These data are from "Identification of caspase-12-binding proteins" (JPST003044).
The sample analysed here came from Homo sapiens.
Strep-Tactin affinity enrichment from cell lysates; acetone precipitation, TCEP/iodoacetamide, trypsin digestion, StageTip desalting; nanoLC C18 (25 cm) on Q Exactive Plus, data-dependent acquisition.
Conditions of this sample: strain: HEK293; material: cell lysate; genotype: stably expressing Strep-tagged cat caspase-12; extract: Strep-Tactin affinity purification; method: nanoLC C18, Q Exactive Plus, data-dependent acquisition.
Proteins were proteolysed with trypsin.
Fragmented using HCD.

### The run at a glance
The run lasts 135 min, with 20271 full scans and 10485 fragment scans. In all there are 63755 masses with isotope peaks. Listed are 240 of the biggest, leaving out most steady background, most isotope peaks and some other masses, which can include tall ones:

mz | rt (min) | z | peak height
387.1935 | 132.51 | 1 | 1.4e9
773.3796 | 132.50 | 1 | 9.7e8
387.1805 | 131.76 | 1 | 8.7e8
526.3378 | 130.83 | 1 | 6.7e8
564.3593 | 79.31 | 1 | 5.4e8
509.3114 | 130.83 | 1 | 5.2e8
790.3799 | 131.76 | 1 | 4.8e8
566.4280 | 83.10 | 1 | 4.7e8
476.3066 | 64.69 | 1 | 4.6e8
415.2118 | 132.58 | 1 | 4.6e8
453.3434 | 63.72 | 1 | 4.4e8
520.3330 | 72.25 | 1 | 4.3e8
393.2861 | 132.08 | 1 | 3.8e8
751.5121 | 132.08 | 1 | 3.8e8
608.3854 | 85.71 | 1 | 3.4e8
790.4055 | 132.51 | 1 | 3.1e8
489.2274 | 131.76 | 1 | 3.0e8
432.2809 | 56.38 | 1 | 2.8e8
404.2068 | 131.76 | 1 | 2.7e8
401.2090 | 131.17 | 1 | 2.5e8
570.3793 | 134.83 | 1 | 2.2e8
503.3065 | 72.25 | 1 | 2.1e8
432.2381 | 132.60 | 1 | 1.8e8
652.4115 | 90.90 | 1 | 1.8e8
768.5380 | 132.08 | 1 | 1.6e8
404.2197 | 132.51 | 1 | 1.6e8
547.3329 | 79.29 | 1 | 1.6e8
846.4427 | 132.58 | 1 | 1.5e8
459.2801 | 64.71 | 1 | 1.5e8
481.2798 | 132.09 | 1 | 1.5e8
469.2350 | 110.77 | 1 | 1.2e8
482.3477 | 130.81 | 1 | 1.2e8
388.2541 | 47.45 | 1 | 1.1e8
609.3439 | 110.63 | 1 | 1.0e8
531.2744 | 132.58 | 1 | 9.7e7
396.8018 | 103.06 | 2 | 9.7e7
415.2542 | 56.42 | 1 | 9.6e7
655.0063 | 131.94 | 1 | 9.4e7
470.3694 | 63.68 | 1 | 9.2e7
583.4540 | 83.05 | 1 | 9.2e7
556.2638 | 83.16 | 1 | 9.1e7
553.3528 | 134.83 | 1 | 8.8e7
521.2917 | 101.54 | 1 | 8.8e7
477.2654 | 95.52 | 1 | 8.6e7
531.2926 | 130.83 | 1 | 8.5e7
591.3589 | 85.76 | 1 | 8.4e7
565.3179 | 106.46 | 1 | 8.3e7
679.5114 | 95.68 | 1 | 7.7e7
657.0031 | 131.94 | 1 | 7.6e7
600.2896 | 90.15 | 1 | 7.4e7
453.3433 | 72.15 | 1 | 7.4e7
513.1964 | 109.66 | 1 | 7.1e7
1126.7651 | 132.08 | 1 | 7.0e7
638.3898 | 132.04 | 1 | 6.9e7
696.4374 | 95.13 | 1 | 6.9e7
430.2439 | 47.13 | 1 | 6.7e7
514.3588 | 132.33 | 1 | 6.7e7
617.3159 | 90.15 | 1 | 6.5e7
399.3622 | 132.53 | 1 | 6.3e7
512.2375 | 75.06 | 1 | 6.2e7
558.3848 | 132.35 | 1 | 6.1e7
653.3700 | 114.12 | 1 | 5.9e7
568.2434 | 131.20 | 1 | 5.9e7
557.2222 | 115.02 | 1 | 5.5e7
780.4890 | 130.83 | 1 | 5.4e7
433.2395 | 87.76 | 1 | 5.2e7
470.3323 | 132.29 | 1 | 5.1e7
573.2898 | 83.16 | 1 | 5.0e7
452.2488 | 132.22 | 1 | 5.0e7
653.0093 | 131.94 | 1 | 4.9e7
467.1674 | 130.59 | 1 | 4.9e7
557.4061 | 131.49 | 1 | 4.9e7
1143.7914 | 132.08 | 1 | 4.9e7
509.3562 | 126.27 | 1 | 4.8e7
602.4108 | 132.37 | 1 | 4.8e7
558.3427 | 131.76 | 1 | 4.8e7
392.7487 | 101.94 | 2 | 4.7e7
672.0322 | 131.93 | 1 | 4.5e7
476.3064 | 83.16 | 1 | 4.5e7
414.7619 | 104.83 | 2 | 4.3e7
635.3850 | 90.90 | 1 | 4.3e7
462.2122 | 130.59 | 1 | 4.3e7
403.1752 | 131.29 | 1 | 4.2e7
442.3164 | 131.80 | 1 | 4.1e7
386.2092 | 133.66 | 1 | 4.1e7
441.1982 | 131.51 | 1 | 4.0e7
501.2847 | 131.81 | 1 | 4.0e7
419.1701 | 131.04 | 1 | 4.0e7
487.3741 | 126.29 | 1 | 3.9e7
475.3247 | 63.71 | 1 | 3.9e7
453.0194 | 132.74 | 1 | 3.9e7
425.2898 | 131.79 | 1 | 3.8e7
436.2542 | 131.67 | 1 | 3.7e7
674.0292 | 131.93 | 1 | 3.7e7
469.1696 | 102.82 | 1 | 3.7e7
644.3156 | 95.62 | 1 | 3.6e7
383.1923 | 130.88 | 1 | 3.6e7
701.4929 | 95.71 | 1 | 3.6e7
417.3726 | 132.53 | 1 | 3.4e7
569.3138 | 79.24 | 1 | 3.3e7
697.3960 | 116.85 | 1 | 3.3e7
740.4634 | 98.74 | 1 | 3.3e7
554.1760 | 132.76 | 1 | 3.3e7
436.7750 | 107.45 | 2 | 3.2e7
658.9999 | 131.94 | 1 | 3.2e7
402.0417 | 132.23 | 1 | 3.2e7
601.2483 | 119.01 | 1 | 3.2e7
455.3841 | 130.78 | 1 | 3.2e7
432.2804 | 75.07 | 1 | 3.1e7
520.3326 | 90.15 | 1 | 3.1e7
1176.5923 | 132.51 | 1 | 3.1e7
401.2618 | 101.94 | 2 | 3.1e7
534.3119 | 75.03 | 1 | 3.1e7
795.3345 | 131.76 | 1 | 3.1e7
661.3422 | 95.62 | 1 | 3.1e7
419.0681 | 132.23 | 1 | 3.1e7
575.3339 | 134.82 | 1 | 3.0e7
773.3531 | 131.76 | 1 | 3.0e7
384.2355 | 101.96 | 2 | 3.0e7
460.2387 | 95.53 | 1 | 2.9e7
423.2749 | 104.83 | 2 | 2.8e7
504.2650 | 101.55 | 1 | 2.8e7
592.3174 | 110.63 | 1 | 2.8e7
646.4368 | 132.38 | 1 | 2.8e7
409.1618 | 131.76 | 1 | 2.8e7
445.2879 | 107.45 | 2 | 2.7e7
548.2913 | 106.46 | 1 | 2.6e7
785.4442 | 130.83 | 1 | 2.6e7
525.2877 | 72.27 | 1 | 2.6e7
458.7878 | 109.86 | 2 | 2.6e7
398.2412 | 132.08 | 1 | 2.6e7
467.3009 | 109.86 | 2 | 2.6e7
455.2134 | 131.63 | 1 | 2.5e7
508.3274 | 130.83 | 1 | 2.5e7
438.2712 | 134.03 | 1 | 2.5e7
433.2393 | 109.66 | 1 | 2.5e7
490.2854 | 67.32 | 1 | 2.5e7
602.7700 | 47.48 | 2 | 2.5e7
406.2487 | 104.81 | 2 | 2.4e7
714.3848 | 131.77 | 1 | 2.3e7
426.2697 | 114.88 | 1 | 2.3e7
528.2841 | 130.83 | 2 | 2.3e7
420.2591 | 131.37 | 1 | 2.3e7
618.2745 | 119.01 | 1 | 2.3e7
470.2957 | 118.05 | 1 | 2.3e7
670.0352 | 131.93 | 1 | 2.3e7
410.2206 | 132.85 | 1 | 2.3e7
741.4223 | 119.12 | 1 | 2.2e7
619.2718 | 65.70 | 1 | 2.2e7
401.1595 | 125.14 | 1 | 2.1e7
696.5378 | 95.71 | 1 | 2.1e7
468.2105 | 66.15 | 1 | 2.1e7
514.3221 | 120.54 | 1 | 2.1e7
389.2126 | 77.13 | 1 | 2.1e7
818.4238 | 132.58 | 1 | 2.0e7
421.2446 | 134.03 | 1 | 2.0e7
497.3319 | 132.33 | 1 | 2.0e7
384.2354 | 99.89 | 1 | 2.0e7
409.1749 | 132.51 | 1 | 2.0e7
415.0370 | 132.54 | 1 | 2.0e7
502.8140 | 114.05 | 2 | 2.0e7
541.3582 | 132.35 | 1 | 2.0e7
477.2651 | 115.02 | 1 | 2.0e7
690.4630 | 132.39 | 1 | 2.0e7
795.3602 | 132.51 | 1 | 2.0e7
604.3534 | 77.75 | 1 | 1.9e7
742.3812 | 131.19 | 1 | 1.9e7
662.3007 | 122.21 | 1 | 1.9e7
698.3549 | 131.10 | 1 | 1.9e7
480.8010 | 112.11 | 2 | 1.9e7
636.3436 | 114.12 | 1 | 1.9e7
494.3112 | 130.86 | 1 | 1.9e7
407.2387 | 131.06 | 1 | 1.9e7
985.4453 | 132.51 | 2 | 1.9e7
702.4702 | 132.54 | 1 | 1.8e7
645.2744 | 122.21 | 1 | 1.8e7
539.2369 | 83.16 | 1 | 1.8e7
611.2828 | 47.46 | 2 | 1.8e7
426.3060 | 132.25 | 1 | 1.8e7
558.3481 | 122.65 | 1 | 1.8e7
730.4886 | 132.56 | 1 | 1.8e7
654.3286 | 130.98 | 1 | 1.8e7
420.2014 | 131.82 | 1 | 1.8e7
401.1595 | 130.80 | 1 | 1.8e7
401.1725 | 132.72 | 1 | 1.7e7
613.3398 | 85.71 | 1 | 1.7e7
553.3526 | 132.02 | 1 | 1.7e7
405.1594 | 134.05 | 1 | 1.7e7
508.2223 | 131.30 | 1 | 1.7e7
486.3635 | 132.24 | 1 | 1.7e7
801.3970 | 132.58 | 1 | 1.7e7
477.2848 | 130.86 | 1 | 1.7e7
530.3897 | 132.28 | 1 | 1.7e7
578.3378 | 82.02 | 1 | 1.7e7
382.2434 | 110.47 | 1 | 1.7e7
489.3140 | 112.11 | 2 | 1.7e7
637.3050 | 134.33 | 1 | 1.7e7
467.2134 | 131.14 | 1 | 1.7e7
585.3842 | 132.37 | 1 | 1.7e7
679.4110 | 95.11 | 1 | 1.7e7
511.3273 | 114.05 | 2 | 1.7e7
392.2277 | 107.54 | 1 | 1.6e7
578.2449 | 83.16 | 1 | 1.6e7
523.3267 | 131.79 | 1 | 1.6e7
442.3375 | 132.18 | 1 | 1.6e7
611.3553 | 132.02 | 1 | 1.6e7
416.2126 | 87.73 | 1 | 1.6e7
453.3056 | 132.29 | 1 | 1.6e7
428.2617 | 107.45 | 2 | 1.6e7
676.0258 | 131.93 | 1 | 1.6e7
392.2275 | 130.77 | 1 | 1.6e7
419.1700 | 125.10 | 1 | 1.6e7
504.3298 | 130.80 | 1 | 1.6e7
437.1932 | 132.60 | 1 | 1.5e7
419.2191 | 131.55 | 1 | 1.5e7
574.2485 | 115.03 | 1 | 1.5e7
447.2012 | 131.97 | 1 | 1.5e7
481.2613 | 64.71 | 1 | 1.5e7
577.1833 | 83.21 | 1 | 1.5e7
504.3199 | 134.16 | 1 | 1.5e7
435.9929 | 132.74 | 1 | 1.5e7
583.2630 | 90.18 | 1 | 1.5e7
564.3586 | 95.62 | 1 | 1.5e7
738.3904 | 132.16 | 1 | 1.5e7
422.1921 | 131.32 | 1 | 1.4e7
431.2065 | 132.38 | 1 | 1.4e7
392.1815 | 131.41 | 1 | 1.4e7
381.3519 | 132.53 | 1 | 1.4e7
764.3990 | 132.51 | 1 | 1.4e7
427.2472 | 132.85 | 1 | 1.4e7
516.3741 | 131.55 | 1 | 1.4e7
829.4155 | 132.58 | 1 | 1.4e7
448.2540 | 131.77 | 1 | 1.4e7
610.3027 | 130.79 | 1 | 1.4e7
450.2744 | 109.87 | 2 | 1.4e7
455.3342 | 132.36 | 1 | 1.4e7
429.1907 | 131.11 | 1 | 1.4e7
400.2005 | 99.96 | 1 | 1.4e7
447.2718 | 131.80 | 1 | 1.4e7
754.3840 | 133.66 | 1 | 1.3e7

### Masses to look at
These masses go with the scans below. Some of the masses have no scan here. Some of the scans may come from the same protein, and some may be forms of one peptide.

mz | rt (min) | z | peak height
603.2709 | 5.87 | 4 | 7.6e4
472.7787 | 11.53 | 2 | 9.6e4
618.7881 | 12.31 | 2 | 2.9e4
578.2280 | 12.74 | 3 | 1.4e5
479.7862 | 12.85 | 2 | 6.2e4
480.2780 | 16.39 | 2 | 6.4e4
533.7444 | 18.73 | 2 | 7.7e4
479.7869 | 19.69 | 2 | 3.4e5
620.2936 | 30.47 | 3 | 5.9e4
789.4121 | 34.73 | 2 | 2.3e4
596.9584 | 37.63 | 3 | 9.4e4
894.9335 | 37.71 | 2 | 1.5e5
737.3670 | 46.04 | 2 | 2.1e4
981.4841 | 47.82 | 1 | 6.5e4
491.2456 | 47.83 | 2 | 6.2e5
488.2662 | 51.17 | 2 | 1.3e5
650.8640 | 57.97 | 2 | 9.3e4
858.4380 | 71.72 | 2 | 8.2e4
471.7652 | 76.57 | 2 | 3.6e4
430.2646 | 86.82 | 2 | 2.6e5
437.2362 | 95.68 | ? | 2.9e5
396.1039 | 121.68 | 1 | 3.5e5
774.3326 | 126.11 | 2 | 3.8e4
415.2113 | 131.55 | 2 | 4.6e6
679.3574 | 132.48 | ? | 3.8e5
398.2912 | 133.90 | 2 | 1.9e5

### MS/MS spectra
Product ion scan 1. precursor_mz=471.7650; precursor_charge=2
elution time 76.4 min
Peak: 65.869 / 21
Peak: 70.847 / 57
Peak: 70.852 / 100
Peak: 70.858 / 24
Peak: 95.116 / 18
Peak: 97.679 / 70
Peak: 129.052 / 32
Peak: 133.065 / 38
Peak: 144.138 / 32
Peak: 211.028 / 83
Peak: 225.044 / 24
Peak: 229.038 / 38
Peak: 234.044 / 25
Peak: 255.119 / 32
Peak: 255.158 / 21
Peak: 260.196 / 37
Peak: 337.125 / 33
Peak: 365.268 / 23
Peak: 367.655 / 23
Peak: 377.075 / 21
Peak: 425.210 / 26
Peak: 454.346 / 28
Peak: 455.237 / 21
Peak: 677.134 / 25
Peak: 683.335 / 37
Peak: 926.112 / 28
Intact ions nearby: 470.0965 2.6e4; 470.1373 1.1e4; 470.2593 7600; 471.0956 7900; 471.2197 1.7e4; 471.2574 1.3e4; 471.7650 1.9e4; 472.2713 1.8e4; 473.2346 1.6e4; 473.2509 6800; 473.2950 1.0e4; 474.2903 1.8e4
Ions assigned: none
Peptide call: no reliable match

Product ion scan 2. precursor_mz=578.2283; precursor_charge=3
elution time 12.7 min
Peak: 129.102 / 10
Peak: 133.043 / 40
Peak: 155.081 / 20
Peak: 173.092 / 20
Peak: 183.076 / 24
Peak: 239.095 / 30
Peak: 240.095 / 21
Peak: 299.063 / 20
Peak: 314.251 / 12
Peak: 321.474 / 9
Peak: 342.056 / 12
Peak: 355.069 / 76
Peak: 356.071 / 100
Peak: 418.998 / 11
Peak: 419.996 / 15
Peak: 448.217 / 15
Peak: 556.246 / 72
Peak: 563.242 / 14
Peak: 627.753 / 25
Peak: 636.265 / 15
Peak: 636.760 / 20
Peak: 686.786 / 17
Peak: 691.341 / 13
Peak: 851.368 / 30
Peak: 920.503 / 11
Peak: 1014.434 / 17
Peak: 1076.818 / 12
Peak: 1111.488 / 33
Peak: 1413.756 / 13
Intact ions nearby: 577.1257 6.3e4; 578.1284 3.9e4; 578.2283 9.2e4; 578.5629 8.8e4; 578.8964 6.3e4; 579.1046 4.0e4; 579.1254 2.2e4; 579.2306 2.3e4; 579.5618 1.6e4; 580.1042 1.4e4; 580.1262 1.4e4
Ions assigned: y4 (448.22), y5 +D (563.24), y6 +K (691.34), y7 +C[Carbamidomethyl] (851.37), y8 +Y (1014.43), y9 +P (1111.49), y9 2+ (556.25), y10 2+ +C[Carbamidomethyl] (636.27), y11 2+ +T (686.79), y10-NH3 2+ (627.75), b2-H2O (183.08), a2 (173.09), Imm-C(cam) (133.04)
Peptide call: EAC[Carbamidomethyl]TC[Carbamidomethyl]PYC[Carbamidomethyl]KDSEGR
Probability correct: 99%
From: Transcription factor Sp1 (SP1, P08047)

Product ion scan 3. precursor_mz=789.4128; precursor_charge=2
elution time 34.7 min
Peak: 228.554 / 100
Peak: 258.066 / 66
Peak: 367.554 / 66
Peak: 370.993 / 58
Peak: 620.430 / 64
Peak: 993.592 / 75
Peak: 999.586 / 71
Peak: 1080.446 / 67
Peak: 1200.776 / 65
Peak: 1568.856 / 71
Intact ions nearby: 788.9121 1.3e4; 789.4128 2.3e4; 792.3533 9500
Ions assigned: y8 (999.59)
Peptide call: FVDSEQRDLALQR as its M+1 isotope
Probability correct: 35%
From: Epithelial splicing regulatory protein 2 (ESRP2, Q9H6T0), if the peptide is right

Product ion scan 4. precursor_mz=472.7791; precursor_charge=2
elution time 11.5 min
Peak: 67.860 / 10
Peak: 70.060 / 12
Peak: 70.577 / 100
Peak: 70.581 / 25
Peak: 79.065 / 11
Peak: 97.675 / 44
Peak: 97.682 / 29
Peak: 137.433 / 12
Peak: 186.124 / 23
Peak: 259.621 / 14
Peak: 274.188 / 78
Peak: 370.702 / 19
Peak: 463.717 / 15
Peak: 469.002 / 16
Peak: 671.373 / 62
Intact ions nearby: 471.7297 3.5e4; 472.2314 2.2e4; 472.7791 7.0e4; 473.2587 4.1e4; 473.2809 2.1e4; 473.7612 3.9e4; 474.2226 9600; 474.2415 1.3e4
Ions assigned: none
Peptide call: not identified

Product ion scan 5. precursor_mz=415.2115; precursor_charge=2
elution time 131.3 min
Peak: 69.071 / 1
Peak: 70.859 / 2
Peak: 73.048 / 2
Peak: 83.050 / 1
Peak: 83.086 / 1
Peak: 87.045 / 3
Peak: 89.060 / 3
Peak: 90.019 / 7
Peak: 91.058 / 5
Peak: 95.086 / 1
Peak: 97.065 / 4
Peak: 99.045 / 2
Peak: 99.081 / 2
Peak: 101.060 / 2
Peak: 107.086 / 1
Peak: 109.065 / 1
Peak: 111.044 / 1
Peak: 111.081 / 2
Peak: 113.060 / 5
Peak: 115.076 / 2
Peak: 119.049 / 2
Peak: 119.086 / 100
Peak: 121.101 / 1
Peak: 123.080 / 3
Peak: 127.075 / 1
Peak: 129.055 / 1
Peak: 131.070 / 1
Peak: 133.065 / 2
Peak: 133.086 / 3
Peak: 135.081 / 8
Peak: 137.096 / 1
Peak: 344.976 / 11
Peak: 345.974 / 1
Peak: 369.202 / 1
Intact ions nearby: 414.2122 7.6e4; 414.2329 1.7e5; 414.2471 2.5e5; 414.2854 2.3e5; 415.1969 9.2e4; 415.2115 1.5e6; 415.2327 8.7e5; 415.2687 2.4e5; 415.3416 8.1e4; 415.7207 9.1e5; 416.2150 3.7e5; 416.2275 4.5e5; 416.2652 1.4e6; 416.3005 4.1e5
Ions assigned: none
Peptide call: TTPPGGGSR
Probability correct: 60%
From: Zinc finger protein 837 (ZNF837, Q96EG3), if the peptide is right

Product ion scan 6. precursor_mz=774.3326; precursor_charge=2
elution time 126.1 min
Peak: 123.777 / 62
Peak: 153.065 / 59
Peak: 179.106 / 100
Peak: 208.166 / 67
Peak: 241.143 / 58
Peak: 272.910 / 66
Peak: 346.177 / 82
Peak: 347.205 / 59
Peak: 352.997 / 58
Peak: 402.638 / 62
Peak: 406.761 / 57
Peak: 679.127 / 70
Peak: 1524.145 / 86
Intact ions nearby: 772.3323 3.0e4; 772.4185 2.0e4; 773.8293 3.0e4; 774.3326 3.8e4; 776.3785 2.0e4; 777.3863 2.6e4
Ions assigned: none
Peptide call: not identified

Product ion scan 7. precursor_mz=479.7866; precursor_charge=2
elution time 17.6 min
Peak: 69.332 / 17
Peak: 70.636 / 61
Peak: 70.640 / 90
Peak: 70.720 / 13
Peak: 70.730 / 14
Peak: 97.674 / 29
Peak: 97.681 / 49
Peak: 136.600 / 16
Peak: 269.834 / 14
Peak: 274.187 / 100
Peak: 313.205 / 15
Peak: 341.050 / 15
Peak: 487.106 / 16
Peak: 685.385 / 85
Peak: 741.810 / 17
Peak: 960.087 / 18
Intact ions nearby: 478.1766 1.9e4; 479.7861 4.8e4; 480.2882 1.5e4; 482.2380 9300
Ions assigned: none
Peptide call: none found

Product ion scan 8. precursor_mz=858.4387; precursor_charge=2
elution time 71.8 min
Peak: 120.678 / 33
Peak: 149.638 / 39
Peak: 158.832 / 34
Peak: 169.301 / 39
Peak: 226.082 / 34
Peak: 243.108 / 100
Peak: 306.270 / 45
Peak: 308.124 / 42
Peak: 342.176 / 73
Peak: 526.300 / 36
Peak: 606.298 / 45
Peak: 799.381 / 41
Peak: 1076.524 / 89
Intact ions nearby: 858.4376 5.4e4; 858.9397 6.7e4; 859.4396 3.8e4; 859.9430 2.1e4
Ions assigned: none
Peptide call: not identified

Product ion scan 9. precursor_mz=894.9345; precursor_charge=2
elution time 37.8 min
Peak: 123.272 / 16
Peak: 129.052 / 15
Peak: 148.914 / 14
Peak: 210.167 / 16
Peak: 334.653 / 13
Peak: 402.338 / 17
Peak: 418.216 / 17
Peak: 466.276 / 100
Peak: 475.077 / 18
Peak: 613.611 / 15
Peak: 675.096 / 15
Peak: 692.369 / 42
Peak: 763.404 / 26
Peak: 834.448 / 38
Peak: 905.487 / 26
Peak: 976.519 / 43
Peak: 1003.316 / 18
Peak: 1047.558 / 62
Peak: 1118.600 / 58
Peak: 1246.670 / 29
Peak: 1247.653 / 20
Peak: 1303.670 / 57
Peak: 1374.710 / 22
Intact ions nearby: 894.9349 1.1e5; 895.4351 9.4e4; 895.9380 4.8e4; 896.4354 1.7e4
Ions assigned: y4 (466.28), y6 +PE (692.37), y7 +A (763.40), y8 +A (834.45), y9 +A (905.49), y10 +A (976.52), y11 +A (1047.56), y12 +A (1118.60), y14 +GA (1246.67), y15 +G (1303.67), y16 +A (1374.71)
Peptide call: GDNQAGGAAAAAAAPEPPPR
Probability correct: 99%
From: Insulin receptor substrate 4 (IRS4, O14654)

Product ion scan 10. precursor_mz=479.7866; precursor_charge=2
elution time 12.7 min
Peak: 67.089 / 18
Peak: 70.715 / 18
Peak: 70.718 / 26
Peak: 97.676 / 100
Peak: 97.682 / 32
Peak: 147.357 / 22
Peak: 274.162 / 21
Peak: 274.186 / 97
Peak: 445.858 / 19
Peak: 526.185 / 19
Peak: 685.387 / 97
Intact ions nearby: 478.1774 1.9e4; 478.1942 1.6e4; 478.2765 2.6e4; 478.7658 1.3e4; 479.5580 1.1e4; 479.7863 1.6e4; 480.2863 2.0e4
Ions assigned: none
Peptide call: no peptide assigned

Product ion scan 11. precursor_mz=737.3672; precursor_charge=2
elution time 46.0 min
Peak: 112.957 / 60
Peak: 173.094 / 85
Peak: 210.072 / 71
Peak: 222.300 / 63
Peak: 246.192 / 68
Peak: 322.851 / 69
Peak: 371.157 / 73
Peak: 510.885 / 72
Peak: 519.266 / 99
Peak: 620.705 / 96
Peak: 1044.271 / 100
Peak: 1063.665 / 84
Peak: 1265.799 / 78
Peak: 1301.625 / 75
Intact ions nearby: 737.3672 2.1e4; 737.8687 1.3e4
Ions assigned: none
Peptide call: unidentified

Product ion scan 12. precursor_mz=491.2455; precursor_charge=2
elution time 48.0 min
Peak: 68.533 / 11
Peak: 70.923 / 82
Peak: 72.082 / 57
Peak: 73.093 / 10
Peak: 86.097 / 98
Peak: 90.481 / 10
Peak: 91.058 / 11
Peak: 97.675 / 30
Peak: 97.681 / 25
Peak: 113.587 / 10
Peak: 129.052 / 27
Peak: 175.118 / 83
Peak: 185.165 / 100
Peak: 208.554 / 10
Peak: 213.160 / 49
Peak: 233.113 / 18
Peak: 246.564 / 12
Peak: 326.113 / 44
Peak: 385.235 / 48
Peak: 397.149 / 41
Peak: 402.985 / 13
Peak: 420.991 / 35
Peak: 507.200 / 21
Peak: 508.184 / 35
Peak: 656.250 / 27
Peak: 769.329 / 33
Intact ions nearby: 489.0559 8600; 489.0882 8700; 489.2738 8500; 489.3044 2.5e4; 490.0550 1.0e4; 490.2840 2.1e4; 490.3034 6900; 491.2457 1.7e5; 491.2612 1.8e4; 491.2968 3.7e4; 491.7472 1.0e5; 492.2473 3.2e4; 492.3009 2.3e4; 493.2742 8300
Ions assigned: y1 +R (175.12), y2 +C[Trioxidation] (326.11), y3 +A (397.15), y5 +MQ (656.25), y6 +I (769.33), b2 +VI (213.16), y4-H2O (507.20), y4-NH3 (508.18), a2 (185.17), Imm-V (72.08), Imm-L/I (86.10)
Peptide call: VIIMQAC[Trioxidation]R
Probability correct: 90%
From: Inactive caspase-12 (CASP12, Q6UXS9)

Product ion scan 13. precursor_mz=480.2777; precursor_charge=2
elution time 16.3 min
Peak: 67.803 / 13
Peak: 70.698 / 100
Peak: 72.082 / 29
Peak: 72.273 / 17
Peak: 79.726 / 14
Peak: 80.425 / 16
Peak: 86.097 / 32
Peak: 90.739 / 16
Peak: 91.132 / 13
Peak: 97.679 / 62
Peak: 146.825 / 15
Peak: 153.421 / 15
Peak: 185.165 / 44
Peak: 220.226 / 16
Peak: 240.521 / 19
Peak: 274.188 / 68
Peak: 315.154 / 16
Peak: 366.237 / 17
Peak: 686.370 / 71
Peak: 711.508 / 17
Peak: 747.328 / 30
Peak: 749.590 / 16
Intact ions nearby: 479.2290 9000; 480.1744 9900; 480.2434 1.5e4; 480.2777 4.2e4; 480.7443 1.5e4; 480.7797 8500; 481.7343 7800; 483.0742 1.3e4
Ions assigned: y2 +VR (274.19), Imm-V (72.08)
Peptide call: SRTRSPVR as its M+1 isotope
Probability correct: 30%
From: Serine/arginine repetitive matrix protein 2 (SRRM2, Q9UQ35), if the peptide is right

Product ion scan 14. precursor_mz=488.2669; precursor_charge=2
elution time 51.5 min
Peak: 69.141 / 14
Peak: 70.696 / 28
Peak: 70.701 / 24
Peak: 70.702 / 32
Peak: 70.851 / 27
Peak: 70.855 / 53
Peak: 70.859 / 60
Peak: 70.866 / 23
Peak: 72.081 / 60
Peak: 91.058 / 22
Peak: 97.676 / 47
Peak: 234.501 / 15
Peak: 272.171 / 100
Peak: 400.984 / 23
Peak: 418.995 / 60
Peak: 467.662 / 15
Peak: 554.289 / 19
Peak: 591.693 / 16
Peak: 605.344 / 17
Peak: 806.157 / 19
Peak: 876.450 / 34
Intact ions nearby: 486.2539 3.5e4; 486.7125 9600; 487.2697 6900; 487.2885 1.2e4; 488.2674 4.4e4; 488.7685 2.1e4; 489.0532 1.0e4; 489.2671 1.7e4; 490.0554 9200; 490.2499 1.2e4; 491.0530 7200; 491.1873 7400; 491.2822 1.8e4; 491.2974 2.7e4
Ions assigned: none
Peptide call: unknown

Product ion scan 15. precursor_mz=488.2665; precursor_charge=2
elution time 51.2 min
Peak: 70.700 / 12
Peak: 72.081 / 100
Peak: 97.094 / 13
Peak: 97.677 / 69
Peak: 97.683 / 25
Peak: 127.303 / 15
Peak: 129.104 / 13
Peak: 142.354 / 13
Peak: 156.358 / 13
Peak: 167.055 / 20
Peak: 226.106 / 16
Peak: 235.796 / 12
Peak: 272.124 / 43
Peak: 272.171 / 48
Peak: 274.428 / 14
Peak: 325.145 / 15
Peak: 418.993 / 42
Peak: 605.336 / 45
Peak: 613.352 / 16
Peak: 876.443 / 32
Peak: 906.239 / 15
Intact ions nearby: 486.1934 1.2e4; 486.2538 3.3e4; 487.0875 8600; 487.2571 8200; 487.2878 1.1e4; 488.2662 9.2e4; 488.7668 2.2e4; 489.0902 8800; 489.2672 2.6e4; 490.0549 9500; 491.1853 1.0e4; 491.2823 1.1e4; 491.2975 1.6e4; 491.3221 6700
Ions assigned: none
Peptide call: unidentified

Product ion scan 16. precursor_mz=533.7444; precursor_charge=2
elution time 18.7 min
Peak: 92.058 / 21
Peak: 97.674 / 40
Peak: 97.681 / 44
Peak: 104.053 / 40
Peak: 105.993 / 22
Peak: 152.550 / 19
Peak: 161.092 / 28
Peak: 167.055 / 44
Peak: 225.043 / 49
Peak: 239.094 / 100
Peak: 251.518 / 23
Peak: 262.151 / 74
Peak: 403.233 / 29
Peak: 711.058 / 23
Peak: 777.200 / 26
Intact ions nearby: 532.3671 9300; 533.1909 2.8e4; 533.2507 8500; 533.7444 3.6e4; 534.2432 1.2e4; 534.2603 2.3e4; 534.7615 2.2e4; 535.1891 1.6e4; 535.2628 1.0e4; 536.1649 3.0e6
Ions assigned: none
Peptide call: unidentified

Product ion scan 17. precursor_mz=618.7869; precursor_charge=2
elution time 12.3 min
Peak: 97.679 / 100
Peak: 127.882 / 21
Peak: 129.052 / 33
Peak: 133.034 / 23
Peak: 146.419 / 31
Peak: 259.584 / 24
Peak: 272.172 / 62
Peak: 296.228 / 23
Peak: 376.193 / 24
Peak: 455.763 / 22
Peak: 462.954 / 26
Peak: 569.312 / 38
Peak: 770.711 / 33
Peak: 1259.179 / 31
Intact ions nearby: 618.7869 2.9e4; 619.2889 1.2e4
Ions assigned: y2 +PR (272.17)
Peptide call: DNNWRYDPR as its M+1 isotope
Probability correct: 35%
From: Protein transport protein Sec16A (SEC16A, O15027), if the peptide is right

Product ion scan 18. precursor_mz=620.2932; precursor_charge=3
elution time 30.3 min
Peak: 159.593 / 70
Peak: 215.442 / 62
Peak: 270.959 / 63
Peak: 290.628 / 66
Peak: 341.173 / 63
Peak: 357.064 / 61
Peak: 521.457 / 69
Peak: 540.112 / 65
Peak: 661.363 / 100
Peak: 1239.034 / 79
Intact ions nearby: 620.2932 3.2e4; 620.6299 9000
Ions assigned: none
Peptide call: unknown

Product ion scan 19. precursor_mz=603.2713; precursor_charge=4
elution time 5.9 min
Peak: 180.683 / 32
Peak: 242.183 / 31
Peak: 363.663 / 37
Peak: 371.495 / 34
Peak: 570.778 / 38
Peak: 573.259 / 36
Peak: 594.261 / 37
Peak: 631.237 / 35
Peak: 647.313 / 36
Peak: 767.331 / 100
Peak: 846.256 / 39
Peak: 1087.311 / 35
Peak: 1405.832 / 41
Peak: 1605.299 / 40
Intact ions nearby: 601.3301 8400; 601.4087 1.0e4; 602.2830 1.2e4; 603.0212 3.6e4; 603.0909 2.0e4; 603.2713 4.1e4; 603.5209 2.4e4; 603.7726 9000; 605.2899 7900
Ions assigned: y5 (647.31), b14 2+ (767.33)
Peptide call: SESSQREGRGESENAGTNQETR as its M+1 isotope
Probability correct: 60%
From: Serine/arginine-rich splicing factor 4 (SRSF4, Q08170), if the peptide is right

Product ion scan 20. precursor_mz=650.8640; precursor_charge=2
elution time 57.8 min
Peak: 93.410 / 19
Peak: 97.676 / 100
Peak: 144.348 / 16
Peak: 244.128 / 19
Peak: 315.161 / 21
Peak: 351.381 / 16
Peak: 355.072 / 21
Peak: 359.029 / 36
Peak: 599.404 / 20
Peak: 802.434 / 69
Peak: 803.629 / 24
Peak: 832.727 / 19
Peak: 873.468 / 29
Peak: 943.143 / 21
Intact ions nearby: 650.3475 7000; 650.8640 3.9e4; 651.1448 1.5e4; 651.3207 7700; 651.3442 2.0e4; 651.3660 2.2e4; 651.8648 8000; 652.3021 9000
Ions assigned: y8 (802.43), y9 +A (873.47), b3 +TAA (244.13), b4 +A (315.16)
Peptide call: TAAALAPASLTSAR
Probability correct: 90%
From: Serine/arginine repetitive matrix protein 2 (SRRM2, Q9UQ35)

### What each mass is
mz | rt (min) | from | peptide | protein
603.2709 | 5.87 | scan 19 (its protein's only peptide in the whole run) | SESSQREGRGESENAGTNQETR as its M+1 isotope (uncertain) | SRSF4, if the peptide is right (rests on one peptide)
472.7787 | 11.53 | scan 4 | unlabelled | -
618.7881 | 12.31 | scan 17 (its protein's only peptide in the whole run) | DNNWRYDPR as its M+1 isotope (only a guess) | SEC16A, if the peptide is right (rests on one peptide)
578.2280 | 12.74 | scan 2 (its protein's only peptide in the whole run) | EAC[Carbamidomethyl]TC[Carbamidomethyl]PYC[Carbamidomethyl]KDSEGR | SP1 (rests on one peptide)
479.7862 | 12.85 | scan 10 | unlabelled | -
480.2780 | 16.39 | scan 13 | SRTRSPVR as its M+1 isotope (only a guess) | SRRM2, if the peptide is right
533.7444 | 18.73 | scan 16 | unlabelled | -
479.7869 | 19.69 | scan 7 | unlabelled | -
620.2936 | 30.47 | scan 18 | unlabelled | -
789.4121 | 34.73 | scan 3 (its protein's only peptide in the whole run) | FVDSEQRDLALQR as its M+1 isotope (only a guess) | ESRP2, if the peptide is right (rests on one peptide)
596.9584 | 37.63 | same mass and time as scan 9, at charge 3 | GDNQAGGAAAAAAAPEPPPR | IRS4
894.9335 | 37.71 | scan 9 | GDNQAGGAAAAAAAPEPPPR | IRS4
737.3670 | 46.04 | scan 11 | unlabelled | -
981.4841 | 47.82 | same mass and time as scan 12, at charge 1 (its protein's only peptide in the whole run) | VIIMQAC[Trioxidation]R | CASP12 (rests on one peptide)
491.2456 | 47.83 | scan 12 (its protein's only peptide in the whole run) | VIIMQAC[Trioxidation]R | CASP12 (rests on one peptide)
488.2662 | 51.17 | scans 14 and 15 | unlabelled | -
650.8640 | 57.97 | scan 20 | TAAALAPASLTSAR | SRRM2
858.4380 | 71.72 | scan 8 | unlabelled | -
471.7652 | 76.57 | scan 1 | unlabelled | -
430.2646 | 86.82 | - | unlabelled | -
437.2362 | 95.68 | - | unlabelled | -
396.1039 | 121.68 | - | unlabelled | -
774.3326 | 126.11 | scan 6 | unlabelled | -
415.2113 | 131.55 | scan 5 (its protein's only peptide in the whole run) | TTPPGGGSR (uncertain) | ZNF837, if the peptide is right (rests on one peptide)
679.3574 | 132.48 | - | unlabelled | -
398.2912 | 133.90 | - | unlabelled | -